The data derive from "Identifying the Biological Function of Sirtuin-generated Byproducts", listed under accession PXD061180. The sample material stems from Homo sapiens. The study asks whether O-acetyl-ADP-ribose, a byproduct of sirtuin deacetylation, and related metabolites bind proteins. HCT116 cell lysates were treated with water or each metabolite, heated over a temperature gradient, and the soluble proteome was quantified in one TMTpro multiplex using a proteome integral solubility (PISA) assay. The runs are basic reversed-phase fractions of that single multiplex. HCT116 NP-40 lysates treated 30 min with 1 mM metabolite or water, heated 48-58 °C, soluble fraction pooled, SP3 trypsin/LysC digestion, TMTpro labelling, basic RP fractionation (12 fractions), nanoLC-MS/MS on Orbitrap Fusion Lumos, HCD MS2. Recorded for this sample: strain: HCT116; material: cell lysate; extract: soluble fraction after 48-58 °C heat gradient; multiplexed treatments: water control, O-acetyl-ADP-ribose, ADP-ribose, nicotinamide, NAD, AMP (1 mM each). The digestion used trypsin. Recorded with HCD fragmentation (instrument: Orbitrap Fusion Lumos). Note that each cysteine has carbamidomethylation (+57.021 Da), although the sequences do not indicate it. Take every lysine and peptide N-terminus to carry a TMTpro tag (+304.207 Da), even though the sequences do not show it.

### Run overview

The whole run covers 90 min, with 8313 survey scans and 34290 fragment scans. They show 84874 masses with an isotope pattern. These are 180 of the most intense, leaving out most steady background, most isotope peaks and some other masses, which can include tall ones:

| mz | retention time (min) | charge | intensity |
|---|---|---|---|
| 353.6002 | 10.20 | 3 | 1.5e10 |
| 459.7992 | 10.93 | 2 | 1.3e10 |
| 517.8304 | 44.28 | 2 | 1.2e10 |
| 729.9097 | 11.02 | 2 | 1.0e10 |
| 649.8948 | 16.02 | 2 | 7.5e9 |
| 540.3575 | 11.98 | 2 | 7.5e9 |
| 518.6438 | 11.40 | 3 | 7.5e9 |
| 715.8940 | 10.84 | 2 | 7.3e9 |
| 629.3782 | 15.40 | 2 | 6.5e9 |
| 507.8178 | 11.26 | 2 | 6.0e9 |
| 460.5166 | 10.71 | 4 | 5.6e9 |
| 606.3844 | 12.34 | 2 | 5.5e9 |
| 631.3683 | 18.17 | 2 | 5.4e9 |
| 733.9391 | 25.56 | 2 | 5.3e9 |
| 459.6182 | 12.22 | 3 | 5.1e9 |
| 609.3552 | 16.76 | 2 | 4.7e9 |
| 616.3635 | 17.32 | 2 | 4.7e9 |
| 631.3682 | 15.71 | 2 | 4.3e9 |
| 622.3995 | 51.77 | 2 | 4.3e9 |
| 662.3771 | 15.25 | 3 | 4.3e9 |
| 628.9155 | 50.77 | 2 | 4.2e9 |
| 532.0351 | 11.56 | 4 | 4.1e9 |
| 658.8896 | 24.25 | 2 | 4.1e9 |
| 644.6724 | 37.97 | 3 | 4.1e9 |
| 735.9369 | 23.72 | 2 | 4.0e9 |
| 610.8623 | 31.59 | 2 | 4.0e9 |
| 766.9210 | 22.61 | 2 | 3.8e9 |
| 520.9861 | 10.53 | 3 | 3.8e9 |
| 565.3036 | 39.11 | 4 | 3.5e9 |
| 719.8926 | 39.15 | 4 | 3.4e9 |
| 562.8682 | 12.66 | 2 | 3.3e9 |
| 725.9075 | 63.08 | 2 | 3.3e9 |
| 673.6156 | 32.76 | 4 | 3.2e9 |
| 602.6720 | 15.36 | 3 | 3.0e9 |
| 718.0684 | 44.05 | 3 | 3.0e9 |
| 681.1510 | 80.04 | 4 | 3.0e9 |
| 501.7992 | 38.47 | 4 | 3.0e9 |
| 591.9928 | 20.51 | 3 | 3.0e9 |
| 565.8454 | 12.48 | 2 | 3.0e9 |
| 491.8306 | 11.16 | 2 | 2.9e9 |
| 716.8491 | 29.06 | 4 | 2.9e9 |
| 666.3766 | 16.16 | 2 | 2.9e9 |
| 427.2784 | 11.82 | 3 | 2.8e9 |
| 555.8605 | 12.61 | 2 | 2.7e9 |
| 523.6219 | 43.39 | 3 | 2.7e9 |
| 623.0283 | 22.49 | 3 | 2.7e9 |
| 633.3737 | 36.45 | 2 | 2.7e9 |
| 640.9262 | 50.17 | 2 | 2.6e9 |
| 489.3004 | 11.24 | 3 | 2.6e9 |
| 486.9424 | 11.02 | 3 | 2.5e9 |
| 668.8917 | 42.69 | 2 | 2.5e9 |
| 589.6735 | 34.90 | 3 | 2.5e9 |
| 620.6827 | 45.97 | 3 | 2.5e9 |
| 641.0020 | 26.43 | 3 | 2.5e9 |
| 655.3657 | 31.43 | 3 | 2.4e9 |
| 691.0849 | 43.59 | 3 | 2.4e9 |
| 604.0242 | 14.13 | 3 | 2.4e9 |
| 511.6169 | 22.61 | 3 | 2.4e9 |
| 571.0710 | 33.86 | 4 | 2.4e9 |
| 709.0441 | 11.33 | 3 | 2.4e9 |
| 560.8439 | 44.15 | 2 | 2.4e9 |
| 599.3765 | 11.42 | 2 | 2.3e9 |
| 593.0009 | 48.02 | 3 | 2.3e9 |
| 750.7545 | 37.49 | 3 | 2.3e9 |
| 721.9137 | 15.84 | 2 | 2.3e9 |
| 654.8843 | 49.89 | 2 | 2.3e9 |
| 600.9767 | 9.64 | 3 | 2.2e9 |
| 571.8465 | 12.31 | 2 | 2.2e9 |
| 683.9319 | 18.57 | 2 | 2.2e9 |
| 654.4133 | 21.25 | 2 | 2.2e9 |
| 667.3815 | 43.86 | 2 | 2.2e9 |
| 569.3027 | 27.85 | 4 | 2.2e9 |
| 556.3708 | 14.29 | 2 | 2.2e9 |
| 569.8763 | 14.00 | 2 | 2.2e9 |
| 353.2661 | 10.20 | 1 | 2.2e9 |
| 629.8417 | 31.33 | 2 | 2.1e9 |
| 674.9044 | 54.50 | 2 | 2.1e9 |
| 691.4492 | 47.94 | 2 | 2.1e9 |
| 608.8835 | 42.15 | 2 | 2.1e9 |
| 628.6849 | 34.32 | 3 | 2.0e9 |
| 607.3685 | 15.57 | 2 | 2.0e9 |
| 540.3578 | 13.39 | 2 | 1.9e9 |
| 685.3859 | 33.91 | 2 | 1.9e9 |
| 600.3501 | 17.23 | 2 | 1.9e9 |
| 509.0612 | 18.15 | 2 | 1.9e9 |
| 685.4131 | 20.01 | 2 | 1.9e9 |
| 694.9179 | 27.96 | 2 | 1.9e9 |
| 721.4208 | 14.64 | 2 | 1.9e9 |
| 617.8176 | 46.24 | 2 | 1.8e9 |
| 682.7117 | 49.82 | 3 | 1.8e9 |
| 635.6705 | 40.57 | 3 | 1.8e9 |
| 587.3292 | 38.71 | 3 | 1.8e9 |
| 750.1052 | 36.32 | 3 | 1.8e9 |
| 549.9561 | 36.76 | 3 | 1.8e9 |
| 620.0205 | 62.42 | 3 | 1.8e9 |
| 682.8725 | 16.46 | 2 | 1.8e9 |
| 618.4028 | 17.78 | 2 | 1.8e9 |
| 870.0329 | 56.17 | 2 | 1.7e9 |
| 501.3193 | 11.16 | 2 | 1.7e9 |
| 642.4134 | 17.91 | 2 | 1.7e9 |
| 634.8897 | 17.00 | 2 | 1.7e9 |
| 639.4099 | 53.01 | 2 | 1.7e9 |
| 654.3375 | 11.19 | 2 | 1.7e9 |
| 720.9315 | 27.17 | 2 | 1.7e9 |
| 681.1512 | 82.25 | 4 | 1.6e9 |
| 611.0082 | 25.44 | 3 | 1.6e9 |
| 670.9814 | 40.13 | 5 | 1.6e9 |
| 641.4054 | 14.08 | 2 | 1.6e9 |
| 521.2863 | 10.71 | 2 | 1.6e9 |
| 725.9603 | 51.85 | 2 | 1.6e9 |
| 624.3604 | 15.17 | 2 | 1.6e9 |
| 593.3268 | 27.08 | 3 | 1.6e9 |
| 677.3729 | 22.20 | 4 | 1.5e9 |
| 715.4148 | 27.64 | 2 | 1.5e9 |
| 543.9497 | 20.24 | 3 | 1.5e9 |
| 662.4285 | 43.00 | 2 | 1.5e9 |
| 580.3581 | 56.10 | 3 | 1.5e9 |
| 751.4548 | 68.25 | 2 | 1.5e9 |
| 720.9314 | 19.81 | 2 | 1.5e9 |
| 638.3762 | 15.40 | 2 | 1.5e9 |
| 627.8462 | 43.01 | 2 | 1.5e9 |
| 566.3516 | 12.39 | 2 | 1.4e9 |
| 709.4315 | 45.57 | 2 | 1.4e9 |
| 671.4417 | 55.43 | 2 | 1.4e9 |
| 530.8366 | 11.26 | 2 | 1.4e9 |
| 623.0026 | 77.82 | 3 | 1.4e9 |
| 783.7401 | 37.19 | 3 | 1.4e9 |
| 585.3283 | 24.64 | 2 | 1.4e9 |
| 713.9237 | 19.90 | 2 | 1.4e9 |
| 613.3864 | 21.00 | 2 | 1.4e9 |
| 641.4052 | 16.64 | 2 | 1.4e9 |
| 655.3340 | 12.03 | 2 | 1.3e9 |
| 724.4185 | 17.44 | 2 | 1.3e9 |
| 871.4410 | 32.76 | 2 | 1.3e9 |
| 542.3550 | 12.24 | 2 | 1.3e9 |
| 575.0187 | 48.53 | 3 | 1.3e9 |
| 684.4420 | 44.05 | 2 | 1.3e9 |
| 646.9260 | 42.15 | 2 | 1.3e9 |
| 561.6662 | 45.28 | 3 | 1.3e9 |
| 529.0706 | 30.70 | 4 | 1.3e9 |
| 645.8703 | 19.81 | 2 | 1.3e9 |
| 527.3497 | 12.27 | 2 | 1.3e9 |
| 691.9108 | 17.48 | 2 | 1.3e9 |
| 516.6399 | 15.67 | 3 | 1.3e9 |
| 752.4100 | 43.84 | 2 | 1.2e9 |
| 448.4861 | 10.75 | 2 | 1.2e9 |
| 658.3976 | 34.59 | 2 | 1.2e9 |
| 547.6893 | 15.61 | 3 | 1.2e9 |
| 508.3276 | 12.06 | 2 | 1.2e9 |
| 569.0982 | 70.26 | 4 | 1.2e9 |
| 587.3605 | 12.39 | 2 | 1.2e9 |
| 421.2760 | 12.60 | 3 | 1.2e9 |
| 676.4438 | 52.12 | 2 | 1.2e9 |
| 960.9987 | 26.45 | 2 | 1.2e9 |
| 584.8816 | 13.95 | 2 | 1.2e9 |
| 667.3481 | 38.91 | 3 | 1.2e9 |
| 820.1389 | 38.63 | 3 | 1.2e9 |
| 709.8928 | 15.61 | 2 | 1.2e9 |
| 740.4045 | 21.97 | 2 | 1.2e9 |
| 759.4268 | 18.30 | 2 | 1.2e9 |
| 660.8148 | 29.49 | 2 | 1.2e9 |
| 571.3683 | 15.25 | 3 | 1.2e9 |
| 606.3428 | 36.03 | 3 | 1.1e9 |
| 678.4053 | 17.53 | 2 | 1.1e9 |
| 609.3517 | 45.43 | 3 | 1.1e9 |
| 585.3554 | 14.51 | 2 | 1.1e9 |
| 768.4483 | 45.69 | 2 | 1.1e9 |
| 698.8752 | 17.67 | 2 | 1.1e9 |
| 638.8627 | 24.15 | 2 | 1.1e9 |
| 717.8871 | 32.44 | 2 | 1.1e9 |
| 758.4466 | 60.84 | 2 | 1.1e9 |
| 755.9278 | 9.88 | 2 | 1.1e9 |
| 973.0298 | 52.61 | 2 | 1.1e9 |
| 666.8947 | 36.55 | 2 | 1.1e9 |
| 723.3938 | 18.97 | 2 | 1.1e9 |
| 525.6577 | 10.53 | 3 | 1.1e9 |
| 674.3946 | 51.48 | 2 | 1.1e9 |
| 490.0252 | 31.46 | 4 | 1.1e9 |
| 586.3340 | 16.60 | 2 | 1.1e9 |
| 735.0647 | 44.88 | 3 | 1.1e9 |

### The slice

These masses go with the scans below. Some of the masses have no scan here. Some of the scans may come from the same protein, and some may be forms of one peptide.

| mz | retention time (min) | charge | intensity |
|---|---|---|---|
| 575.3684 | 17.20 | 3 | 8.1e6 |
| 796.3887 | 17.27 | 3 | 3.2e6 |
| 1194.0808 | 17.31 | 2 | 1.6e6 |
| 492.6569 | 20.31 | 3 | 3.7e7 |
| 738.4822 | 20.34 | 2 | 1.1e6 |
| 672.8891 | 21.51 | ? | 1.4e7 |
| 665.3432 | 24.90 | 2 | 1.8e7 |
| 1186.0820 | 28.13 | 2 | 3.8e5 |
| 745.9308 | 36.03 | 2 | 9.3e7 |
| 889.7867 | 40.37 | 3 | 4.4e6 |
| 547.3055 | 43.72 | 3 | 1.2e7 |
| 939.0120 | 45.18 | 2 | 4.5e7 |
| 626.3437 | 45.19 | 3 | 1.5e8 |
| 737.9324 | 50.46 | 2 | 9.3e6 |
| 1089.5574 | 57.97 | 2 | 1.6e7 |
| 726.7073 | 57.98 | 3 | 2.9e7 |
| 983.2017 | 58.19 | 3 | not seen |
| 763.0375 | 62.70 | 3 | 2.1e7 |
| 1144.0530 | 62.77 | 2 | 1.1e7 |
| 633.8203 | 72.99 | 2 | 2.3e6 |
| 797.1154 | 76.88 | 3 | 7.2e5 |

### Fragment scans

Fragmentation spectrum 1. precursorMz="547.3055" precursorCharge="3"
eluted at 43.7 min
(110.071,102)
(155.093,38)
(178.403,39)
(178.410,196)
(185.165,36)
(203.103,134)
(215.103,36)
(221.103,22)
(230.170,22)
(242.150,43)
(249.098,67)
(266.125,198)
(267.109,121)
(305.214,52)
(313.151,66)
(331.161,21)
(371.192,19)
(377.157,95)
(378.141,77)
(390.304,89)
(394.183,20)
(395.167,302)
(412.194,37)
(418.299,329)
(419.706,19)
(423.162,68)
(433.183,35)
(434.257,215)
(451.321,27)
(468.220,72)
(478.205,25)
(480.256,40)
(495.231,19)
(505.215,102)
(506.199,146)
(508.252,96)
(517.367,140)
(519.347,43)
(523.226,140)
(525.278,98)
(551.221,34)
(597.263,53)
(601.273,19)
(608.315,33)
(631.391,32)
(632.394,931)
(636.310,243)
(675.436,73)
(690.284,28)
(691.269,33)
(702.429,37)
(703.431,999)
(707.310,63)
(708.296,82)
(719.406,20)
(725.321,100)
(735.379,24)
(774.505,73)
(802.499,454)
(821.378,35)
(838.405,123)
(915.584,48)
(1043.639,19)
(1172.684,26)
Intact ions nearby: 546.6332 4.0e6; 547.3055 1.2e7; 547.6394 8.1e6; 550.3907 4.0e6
Possible identities:
#1 IVDAVIQEHQPS [99%]
From: Catechol O-methyltransferase (COMT, P21964)
Peak annotations: 203.10: y_2; 331.16: y_3; 468.22: y_4; 597.26: y_5; 725.32: y_6; 838.41: y_7; 419.71: y_7(2+); 418.30: b_1; 517.37: b_2; 632.39: b_3; 703.43: b_4; 802.50: b_5; 915.58: b_6; 1043.64: b_7; 1172.68: b_8; 719.41: b_10(2+); 313.15: y_3-H2O; 707.31: y_6-H2O; 708.30: y_6-NH3; 821.38: y_7-NH3; 390.30: a_1; 675.44: a_4; 774.51: a_5; 215.10: int. VD; 242.15: int. IQ; 249.10: int. EH-H2O; 266.13: int. HQ; 267.11: int. EH; 371.19: int. IQE; 377.16: int. QEH-H2O; 395.17: int. QEH; 508.25: int. IQEH; 523.23: int. QEHQ; 110.07: Imm-H; 305.21: whole tag

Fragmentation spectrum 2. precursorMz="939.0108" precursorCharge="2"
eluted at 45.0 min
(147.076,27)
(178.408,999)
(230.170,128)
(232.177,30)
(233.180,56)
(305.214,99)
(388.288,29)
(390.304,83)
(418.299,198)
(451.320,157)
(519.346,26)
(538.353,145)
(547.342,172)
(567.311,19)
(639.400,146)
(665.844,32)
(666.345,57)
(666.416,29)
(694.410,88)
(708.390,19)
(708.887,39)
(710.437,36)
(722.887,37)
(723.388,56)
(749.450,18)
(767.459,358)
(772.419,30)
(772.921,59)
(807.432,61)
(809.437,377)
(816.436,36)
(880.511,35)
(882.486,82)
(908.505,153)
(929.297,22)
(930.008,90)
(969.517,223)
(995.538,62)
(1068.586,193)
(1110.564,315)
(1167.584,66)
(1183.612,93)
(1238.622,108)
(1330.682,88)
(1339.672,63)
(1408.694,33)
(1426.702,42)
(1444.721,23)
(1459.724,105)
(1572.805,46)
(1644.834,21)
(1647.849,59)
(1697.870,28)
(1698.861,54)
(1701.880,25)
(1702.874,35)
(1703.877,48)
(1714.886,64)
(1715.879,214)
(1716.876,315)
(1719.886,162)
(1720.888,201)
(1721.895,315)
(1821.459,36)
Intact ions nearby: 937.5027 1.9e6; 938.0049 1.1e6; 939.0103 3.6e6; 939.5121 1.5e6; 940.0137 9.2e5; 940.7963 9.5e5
Possible identities:
#1 LEFDVSDGATSK [99%]
From: Transforming acidic coiled-coil-containing protein 3 (TACC3, Q9Y6A5)
Peak annotations: 451.32: y_1; 538.35: y_2; 639.40: y_3; 710.44: y_4; 767.46: y_5; 882.49: y_6; 969.52: y_7; 1068.59: y_8; 1183.61: y_9; 1330.68: y_10; 665.84: y_10(2+); 1459.72: y_11; 418.30: b_1; 547.34: b_2; 694.41: b_3; 809.44: b_4; 908.51: b_5; 995.54: b_6; 1110.56: b_7; 1167.58: b_8; 1238.62: b_9; 1339.67: b_10; 1426.70: b_11; 749.45: y_5-H2O; 1408.69: b_11-H2O; 390.30: a_1; 519.35: a_2; 666.42: a_3; 880.51: a_5; 930.01: parent-H2O(2+); 305.21: whole tag

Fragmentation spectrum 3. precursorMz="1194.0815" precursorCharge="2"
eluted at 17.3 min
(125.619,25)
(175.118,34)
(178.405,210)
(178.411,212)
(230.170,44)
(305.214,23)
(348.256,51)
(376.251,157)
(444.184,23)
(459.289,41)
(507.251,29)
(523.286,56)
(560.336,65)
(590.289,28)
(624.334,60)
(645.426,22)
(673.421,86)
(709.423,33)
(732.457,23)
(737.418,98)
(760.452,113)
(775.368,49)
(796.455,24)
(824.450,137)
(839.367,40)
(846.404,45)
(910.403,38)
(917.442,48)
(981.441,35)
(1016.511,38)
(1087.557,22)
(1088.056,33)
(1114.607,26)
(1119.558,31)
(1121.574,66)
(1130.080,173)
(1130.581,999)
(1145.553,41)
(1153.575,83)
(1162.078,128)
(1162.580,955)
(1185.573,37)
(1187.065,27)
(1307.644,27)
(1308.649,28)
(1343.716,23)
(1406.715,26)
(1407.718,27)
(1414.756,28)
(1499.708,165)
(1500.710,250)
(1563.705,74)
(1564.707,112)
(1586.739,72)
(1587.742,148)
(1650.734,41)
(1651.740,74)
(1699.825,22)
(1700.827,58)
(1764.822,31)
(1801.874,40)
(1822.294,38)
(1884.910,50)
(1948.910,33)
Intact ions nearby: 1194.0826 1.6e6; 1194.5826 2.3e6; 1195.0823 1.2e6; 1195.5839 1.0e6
Possible identities:
#1 AM[+15.9949]TLSPQEEVAAGQM[+15.9949]ASSSR [99%]
From: Transforming acidic coiled-coil-containing protein 3 (TACC3, Q9Y6A5)
Peak annotations: 175.12: y_1; 507.25: y_5; 839.37: y_8; 910.40: y_9; 981.44: y_10; 1563.71: y_15; 1650.73: y_16; 376.25: b_1; 523.29: b_2; 624.33: b_3; 737.42: b_4; 824.45: b_5; 1307.64: b_9; 1406.72: b_10; 590.29: y_6-CH4SO; 775.37: y_8-CH4SO; 846.40: y_9-CH4SO; 917.44: y_10-CH4SO; 1016.51: y_11-CH4SO; 1145.55: y_12-CH4SO; 1499.71: y_15-CH4SO; 1586.74: y_16-CH4SO; 1699.83: y_17-CH4SO; 459.29: b_2-CH4SO; 560.34: b_3-CH4SO; 673.42: b_4-CH4SO; 760.45: b_5-CH4SO; 1114.61: b_8-CH4SO; 348.26: a_1; 709.42: a_4; 796.46: a_5; 1162.08: parent-CH4SO(2+); 1185.57: parent-NH3(2+); 305.21: whole tag; 1308.65: b_9 isotope; 1407.72: b_10 isotope; 1500.71: y_15-CH4SO isotope; 1564.71: y_15 isotope; 1651.74: y_16 isotope

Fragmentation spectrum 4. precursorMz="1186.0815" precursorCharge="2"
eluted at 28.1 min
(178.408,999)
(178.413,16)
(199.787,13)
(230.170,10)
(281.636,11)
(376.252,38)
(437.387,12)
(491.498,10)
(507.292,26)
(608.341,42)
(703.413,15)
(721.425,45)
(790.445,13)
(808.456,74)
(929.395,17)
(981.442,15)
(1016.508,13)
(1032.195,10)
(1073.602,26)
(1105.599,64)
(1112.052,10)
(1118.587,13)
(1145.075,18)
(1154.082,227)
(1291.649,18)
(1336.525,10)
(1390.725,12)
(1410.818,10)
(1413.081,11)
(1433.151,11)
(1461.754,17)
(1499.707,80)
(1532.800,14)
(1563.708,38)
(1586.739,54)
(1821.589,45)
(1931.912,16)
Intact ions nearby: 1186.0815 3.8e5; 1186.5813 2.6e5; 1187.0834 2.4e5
Compared with scan 3, the neutral mass is about 16.00 Da lighter. Recurring here: that scan's b_1, y_10 and y_15. Shifted by that mass: scan 3's b_2 to 507.29, b_3 to 608.34, b_4 to 721.43, b_5 to 808.46, b_9 to 1291.65.
Possible identities:
#1 AMTLSPQEEVAAGQM[+15.9949]ASSSR [90%]
From: Transforming acidic coiled-coil-containing protein 3 (TACC3, Q9Y6A5)
Peak annotations: 981.44: y_10; 1563.71: y_15; 376.25: b_1; 507.29: b_2; 608.34: b_3; 721.43: b_4; 808.46: b_5; 1291.65: b_9; 1390.73: b_10; 1461.75: b_11; 1532.80: b_12; 1016.51: y_11-CH4SO; 1499.71: y_15-CH4SO; 1586.74: y_16-CH4SO; 1931.91: y_19-CH4SO; 703.41: b_4-H2O; 790.45: b_5-H2O; 1154.08: parent-CH4SO(2+)

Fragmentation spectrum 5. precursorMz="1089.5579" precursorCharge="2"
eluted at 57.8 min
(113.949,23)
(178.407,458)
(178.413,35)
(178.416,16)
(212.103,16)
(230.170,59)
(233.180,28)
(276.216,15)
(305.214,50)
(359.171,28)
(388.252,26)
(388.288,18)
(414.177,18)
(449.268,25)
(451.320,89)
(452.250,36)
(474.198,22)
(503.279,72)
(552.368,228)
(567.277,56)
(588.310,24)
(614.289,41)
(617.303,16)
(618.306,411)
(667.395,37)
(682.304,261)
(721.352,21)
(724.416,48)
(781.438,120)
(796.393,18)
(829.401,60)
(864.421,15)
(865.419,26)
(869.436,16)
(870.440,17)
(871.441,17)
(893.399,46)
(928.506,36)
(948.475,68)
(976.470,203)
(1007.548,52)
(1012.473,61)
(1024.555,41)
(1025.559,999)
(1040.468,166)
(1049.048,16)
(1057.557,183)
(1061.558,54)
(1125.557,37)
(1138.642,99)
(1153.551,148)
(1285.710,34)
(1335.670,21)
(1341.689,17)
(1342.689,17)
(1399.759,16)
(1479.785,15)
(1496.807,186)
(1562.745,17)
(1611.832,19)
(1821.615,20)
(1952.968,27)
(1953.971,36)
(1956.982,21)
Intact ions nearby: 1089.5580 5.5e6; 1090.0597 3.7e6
Possible identities:
#1 M[+15.9949]DDPNFIPFGGDTK [99%]
From: Transforming acidic coiled-coil-containing protein 3 (TACC3, Q9Y6A5)
Peak annotations: 451.32: y_1; 552.37: y_2; 667.40: y_3; 724.42: y_4; 781.44: y_5; 928.51: y_6; 1025.56: y_7; 1138.64: y_8; 1285.71: y_9; 1399.76: y_10; 1496.81: y_11; 1611.83: y_12; 452.25: b_1; 567.28: b_2; 682.30: b_3; 893.40: b_5; 1040.47: b_6; 1153.55: b_7; 1007.55: y_7-H2O; 1479.79: y_11-NH3; 503.28: b_2-CH4SO; 618.31: b_3-CH4SO; 829.40: b_5-CH4SO; 976.47: b_6-CH4SO; 1562.75: b_12-CH4SO; 1012.47: a_6; 1125.56: a_7; 1057.56: parent-CH4SO(2+); 212.10: int. PN; 359.17: int. PNF; 474.20: int. DPNF; 305.21: whole tag

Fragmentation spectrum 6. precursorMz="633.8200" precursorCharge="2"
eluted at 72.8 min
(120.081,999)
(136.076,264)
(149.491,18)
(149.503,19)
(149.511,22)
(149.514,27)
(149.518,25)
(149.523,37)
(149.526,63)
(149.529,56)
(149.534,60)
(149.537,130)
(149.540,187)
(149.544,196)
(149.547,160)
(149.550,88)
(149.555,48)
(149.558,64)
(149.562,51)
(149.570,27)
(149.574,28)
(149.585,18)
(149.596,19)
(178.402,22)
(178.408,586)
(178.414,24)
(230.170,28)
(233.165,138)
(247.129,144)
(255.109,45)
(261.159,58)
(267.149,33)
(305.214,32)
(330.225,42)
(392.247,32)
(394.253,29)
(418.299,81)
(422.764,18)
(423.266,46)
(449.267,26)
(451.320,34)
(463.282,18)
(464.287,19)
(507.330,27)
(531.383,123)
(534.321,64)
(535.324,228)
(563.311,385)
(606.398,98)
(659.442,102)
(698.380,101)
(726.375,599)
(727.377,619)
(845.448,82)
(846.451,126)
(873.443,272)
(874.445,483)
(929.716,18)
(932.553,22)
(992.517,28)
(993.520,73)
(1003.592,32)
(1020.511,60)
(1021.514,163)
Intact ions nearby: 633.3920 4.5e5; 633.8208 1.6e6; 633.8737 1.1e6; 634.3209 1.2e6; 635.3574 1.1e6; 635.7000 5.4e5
Possible identities:
#1 SGNYFFLD [95%]
From: ATP-binding cassette sub-family E member 1 (ABCE1, P61221)
Peak annotations: 247.13: y_2; 392.25: b_1; 449.27: b_2; 563.31: b_3; 726.38: b_4; 873.44: b_5; 1020.51: b_6; 698.38: a_4; 845.45: a_5; 992.52: a_6; 120.08: Imm-F; 136.08: Imm-Y; 305.21: whole tag

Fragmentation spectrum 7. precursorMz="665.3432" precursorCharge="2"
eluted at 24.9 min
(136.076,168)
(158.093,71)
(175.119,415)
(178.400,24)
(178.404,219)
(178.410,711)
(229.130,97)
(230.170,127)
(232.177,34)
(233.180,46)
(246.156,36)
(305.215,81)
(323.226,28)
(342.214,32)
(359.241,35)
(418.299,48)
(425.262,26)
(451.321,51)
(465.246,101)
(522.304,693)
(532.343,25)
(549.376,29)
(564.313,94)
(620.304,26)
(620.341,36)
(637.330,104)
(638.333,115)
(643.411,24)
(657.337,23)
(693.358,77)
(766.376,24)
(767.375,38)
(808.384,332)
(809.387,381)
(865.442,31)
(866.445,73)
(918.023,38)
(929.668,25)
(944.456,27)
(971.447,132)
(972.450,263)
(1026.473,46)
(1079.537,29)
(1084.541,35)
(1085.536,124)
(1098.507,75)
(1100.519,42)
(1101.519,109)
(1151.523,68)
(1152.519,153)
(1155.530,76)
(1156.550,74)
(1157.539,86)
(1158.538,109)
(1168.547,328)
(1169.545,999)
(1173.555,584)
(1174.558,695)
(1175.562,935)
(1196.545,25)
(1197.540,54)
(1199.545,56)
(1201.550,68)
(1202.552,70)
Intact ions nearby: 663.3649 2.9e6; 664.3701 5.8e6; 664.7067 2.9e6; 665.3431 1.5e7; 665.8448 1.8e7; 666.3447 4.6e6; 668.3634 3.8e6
Possible identities:
#1 CVEDYLAR [99%]
From: Transforming acidic coiled-coil-containing protein 3 (TACC3, Q9Y6A5)
Peak annotations: 175.12: y_1; 246.16: y_2; 359.24: y_3; 522.30: y_4; 637.33: y_5; 766.38: y_6; 865.44: y_7; 465.25: b_1; 564.31: b_2; 693.36: b_3; 808.38: b_4; 971.45: b_5; 1084.54: b_6; 158.09: y_1-NH3; 229.13: y_2-NH3; 342.21: y_3-NH3; 620.30: y_5-NH3; 136.08: Imm-Y; 305.22: whole tag

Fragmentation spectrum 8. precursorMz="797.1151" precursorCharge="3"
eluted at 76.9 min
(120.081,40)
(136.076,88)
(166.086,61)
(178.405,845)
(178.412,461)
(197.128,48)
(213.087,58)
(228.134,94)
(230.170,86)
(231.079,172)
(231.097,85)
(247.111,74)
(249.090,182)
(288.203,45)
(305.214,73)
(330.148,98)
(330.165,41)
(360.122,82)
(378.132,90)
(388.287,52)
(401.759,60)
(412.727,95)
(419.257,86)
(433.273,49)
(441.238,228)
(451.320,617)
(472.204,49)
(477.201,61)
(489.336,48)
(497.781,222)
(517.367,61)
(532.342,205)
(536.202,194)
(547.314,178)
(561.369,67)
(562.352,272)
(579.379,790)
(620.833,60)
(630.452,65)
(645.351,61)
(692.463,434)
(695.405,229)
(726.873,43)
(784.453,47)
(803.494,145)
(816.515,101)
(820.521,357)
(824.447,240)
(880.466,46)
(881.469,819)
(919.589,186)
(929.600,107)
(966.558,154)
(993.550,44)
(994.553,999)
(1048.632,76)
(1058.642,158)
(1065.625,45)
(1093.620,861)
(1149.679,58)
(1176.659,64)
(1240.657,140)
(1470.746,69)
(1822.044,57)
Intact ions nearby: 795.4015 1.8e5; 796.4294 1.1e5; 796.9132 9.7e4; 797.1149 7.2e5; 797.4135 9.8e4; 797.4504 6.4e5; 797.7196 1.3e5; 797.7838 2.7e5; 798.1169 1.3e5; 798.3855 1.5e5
Possible identities:
#1 NLYEGLVM[+15.9949]TEVQIQK [99%]
From: GrpE protein homolog 1, mitochondrial (GRPEL1, Q9HAV7)
Peak annotations: 451.32: y_1; 579.38: y_2; 692.46: y_3; 820.52: y_4; 919.59: y_5; 1048.63: y_6; 1149.68: y_7; 419.26: b_1; 532.34: b_2; 695.41: b_3; 824.45: b_4; 881.47: b_5; 994.55: b_6; 1093.62: b_7; 1240.66: b_8; 1470.75: b_10; 561.37: y_2-H2O; 562.35: y_2-NH3; 803.49: y_4-NH3; 1176.66: b_8-CH4SO; 966.56: a_6; 1065.63: a_7; 213.09: int. TE-H2O; 228.13: int. VQ; 231.08: int. M[+15.9949]T-H2O; 231.10: int. TE; 247.11: int. VM[+15.9949]; 249.09: int. M[+15.9949]T; 330.17: int. TEV; 360.12: int. M[+15.9949]TE-H2O; 378.13: int. M[+15.9949]TE; 477.20: int. VM[+15.9949]TE; 136.08: Imm-Y; 305.21: whole tag

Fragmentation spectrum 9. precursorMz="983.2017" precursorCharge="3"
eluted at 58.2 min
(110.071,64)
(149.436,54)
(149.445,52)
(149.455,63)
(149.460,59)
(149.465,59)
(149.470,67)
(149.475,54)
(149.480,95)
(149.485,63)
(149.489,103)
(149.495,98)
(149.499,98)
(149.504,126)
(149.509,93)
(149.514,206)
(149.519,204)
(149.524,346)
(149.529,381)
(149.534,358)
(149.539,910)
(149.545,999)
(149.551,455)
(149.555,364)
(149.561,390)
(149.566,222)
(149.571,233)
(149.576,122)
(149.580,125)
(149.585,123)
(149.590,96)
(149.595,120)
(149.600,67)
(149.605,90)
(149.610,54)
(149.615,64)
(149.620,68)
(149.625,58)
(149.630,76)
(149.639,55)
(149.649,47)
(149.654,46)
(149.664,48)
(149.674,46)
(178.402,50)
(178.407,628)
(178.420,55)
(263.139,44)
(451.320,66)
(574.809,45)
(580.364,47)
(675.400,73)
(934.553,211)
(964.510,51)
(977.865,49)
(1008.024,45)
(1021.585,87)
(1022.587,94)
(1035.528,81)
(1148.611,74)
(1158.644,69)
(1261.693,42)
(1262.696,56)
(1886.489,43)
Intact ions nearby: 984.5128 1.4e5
Possible identities:
#1 EAAVSASDILQESAIHSPGTVEK [90%]
From: Protein CUSTOS (CUSTOS, Q96C57)
Peak annotations: 451.32: y_1; 580.36: y_2; 934.55: y_6; 1021.59: y_7; 1158.64: y_8; 675.40: b_4; 1035.53: b_8; 1148.61: b_9; 1261.69: b_10; 110.07: Imm-H; 1022.59: y_7 isotope; 1262.70: b_10 isotope

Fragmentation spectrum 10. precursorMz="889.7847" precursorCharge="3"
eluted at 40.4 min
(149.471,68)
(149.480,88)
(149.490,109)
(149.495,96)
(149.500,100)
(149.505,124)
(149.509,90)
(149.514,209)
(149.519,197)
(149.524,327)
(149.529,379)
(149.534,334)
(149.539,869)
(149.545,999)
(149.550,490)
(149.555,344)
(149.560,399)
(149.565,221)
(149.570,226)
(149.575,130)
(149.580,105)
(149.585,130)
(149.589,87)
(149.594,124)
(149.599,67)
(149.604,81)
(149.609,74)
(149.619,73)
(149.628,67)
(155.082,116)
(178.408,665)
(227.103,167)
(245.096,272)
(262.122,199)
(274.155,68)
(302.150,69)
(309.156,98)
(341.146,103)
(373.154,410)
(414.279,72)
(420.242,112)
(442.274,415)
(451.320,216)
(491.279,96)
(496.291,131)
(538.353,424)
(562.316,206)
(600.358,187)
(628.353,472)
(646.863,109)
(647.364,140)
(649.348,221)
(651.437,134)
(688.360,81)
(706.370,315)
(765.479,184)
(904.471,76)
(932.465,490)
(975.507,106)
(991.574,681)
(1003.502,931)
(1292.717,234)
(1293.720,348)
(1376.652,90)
Possible identities:
#1 DAASGPEAPM[+15.9949]QPGFPENLSK [90%]
From: 2-aminoethanethiol dioxygenase (ADO, Q96SZ5)
Peak annotations: 451.32: y_1; 538.35: y_2; 651.44: y_3; 765.48: y_4; 991.57: y_6; 496.29: y_6(2+); 1292.72: y_9; 646.86: y_9(2+); 420.24: b_1; 491.28: b_2; 562.32: b_3; 649.35: b_4; 706.37: b_5; 932.47: b_7; 1003.50: b_8; 688.36: b_5-H2O; 904.47: a_7; 975.51: a_8; 302.15: int. PGF; 341.15: int. PEN; 373.15: int. PM[+15.9949]Q; 647.36: y_9(2+) isotope; 1293.72: y_9 isotope

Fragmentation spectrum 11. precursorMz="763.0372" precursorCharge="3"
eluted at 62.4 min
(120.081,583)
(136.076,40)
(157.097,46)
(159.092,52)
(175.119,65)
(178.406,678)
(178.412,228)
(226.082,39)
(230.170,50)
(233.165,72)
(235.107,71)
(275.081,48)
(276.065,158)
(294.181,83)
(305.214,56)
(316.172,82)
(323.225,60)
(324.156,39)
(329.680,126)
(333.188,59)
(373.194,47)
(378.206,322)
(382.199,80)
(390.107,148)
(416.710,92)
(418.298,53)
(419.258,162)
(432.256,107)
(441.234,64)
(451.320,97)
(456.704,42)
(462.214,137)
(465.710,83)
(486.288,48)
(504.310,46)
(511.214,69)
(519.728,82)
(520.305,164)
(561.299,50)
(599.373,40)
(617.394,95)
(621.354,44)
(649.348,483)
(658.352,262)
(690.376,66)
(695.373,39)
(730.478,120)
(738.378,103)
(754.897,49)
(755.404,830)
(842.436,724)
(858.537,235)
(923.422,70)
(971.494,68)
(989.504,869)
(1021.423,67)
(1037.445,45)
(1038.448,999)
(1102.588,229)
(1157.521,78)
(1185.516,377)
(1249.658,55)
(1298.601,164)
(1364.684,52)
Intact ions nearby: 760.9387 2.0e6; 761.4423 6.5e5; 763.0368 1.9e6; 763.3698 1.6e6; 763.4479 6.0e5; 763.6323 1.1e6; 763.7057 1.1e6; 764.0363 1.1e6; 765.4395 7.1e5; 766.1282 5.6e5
Possible identities:
#1 NTENCDFLFSPPEVTGR [99%]
From: Transforming acidic coiled-coil-containing protein 3 (TACC3, Q9Y6A5)
Peak annotations: 175.12: y_1; 333.19: y_3; 432.26: y_4; 561.30: y_5; 658.35: y_6; 329.68: y_6(2+); 755.40: y_7; 378.21: y_7(2+); 842.44: y_8; 989.50: y_9; 1102.59: y_10; 1249.66: y_11; 1364.68: y_12; 419.26: b_1; 520.31: b_2; 649.35: b_3; 923.42: b_5; 1038.45: b_6; 1185.52: b_7; 1298.60: b_8; 738.38: y_7-NH3; 971.49: y_9-H2O; 1021.42: b_6-NH3; 621.35: a_3; 1157.52: a_7; 235.11: int. FS; 275.08: int. NC; 276.07: int. CD; 324.16: int. PPE; 390.11: int. NCD; 120.08: Imm-F; 305.21: whole tag

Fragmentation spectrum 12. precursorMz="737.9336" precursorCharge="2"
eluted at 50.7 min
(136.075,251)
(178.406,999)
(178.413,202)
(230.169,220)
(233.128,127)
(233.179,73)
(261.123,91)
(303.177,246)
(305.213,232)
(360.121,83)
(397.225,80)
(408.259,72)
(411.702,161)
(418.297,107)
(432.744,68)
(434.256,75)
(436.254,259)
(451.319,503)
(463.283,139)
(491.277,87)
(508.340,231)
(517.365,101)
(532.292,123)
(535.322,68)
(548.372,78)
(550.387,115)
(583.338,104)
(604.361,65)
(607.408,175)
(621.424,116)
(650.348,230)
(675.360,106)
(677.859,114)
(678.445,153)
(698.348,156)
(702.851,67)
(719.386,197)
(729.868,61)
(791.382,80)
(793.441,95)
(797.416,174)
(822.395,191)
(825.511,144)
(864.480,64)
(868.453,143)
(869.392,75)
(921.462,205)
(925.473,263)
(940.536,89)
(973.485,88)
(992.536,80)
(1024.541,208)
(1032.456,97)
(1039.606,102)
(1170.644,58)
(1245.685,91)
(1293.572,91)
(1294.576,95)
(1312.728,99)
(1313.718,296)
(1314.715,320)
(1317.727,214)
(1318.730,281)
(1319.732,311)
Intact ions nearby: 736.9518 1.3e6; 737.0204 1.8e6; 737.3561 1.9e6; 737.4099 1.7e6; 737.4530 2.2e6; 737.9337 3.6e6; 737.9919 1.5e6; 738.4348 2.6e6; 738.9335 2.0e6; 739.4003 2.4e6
Possible identities:
#1 MVDFAGVK [99%]
From: Catechol O-methyltransferase (COMT, P21964)
Peak annotations: 451.32: y_1; 550.39: y_2; 607.41: y_3; 678.45: y_4; 825.51: y_5; 940.54: y_6; 1039.61: y_7; 436.25: b_1; 535.32: b_2; 650.35: b_3; 797.42: b_4; 868.45: b_5; 925.47: b_6; 1024.54: b_7; 408.26: a_1; 305.21: whole tag

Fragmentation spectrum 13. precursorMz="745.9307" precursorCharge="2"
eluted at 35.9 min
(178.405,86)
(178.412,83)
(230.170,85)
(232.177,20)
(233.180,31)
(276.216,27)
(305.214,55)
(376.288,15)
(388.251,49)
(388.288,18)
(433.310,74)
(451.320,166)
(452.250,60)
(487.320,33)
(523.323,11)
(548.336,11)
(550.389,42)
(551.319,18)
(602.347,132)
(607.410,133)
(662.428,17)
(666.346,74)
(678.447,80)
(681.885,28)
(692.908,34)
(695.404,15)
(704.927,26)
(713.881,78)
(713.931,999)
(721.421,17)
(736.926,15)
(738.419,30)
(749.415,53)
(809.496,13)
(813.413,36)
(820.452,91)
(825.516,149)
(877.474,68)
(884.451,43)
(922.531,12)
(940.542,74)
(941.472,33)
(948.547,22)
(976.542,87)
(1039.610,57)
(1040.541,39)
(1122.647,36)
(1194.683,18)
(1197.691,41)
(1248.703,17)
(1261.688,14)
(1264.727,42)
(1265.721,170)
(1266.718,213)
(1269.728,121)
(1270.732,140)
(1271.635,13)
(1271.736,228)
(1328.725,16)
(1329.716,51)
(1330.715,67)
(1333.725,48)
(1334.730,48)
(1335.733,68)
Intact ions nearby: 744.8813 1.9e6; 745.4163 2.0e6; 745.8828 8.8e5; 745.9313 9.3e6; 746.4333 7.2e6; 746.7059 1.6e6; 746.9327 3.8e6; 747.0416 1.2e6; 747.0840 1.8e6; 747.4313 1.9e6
Against scan 12, the neutral mass is about 15.99 Da heavier. Recurring here: scan 12's y_1, y_2, y_3, y_4, y_5, y_6 and y_7. Shifted by that mass: that scan's b_1 to 452.25, b_2 to 551.32, b_3 to 666.35, b_4 to 813.41, b_5 to 884.45.
Possible identities:
#1 M[+15.9949]VDFAGVK [99%]
From: Catechol O-methyltransferase (COMT, P21964)
Peak annotations: 451.32: y_1; 550.39: y_2; 607.41: y_3; 678.45: y_4; 825.52: y_5; 940.54: y_6; 1039.61: y_7; 452.25: b_1; 551.32: b_2; 666.35: b_3; 813.41: b_4; 884.45: b_5; 941.47: b_6; 1040.54: b_7; 433.31: y_1-H2O; 922.53: y_6-H2O; 487.32: b_2-CH4SO; 602.35: b_3-CH4SO; 749.42: b_4-CH4SO; 820.45: b_5-CH4SO; 877.47: b_6-CH4SO; 976.54: b_7-CH4SO; 523.32: a_2; 713.93: parent-CH4SO(2+); 736.93: parent-H2O(2+); 305.21: whole tag

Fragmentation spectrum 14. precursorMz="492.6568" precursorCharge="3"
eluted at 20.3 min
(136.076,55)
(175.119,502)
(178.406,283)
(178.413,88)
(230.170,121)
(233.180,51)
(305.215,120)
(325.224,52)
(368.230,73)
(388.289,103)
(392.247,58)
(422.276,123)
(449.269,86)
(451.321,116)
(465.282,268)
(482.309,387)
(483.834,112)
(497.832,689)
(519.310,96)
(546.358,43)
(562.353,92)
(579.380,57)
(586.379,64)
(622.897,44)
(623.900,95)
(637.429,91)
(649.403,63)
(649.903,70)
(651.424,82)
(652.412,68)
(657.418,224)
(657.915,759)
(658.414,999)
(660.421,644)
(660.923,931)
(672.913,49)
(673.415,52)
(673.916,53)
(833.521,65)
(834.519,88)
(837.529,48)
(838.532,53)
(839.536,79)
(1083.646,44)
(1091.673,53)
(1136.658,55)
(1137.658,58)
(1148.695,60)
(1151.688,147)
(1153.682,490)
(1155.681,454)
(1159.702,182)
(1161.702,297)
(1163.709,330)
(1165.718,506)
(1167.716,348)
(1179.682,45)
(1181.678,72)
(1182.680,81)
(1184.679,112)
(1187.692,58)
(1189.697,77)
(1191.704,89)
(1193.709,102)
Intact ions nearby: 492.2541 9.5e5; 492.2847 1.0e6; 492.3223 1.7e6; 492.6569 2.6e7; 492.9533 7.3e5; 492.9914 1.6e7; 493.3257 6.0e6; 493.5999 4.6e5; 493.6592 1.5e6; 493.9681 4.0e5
Possible identities:
#1 SGLKPPLR [99%]
From: Transforming acidic coiled-coil-containing protein 3 (TACC3, Q9Y6A5)
Peak annotations: 175.12: y_1; 482.31: y_4; 392.25: b_1; 449.27: b_2; 562.35: b_3; 497.83: b_4(2+); 546.36: b_5(2+); 651.42: b_7(2+); 368.23: y_3-NH3; 465.28: y_4-NH3; 305.22: whole tag

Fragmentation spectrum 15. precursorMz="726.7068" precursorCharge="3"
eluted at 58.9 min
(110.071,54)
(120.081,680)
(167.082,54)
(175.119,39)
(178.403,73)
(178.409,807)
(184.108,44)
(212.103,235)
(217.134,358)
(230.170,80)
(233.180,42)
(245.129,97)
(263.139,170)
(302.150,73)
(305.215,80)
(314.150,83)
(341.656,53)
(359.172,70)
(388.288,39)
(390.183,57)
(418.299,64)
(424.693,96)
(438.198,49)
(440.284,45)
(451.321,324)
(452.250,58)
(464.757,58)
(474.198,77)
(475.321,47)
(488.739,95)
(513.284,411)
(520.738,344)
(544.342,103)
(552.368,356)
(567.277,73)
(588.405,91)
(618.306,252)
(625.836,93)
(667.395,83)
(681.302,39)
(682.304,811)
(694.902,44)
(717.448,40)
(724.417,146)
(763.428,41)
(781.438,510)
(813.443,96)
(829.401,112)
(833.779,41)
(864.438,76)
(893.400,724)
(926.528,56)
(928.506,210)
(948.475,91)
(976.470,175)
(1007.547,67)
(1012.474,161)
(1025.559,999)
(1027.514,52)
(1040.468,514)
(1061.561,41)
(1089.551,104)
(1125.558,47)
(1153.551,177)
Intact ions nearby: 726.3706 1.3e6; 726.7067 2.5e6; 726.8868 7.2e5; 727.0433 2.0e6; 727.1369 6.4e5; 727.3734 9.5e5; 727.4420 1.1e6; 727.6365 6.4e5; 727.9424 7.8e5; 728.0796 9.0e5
The same neutral mass as scan 5, at another charge. The peaks in common include scan 5's b_7, y_1, y_2, y_3, y_4, y_5, y_6 and y_7.
Possible identities:
#1 M[+15.9949]DDPNFIPFGGDTK [99%]
From: Transforming acidic coiled-coil-containing protein 3 (TACC3, Q9Y6A5)
Peak annotations: 451.32: y_1; 552.37: y_2; 667.40: y_3; 724.42: y_4; 781.44: y_5; 928.51: y_6; 464.76: y_6(2+); 1025.56: y_7; 513.28: y_7(2+); 452.25: b_1; 567.28: b_2; 682.30: b_3; 893.40: b_5; 1040.47: b_6; 1153.55: b_7; 763.43: y_5-H2O; 1007.55: y_7-H2O; 618.31: b_3-CH4SO; 829.40: b_5-CH4SO; 976.47: b_6-CH4SO; 1012.47: a_6; 1125.56: a_7; 1089.55: parent(2+); 184.11: int. PN-CO; 212.10: int. PN; 217.13: int. PF-CO; 245.13: int. PF; 302.15: int. PFG; 359.17: int. PNF; 474.20: int. DPNF; 120.08: Imm-F; 305.22: whole tag

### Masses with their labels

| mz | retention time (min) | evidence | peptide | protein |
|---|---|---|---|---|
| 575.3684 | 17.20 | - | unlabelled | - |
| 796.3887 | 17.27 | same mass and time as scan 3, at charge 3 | AM[+15.9949]TLSPQEEVAAGQM[+15.9949]ASSSR | TACC3 |
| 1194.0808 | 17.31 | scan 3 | AM[+15.9949]TLSPQEEVAAGQM[+15.9949]ASSSR | TACC3 |
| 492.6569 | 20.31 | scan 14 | SGLKPPLR | TACC3 |
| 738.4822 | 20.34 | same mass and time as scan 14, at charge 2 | SGLKPPLR | TACC3 |
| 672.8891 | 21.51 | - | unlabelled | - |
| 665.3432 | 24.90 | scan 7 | CVEDYLAR | TACC3 |
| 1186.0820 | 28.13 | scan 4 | AMTLSPQEEVAAGQM[+15.9949]ASSSR | TACC3 |
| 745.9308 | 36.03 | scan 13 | M[+15.9949]VDFAGVK | COMT |
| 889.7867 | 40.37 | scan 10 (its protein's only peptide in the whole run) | DAASGPEAPM[+15.9949]QPGFPENLSK | ADO (rests on one peptide) |
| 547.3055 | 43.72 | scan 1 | IVDAVIQEHQPS | COMT |
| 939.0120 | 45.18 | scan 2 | LEFDVSDGATSK | TACC3 |
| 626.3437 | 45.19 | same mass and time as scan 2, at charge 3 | LEFDVSDGATSK | TACC3 |
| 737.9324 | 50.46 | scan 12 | MVDFAGVK | COMT |
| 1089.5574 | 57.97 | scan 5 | M[+15.9949]DDPNFIPFGGDTK | TACC3 |
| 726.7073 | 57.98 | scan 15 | M[+15.9949]DDPNFIPFGGDTK | TACC3 |
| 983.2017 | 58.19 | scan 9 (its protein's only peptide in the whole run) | EAAVSASDILQESAIHSPGTVEK | CUSTOS (rests on one peptide) |
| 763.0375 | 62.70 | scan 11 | NTENCDFLFSPPEVTGR | TACC3 |
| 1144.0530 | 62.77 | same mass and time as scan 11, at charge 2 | NTENCDFLFSPPEVTGR | TACC3 |
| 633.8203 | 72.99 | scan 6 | SGNYFFLD | ABCE1 |
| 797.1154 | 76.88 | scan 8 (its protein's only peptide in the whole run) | NLYEGLVM[+15.9949]TEVQIQK | GRPEL1 (rests on one peptide) |

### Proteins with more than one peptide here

- Scans 1, 12 and 13: 2 peptides of Catechol O-methyltransferase (COMT, P21964). These scans cover residues 99-110 and 152-159 of its 271 residues.
- Scans 2, 3, 4, 5, 7, 11, 14 and 15: 6 peptides of Transforming acidic coiled-coil-containing protein 3 (TACC3, Q9Y6A5). These scans cover residues 16-32, 313-332, 338-349, 361-368, 410-423 and 749-756 of its 838 residues.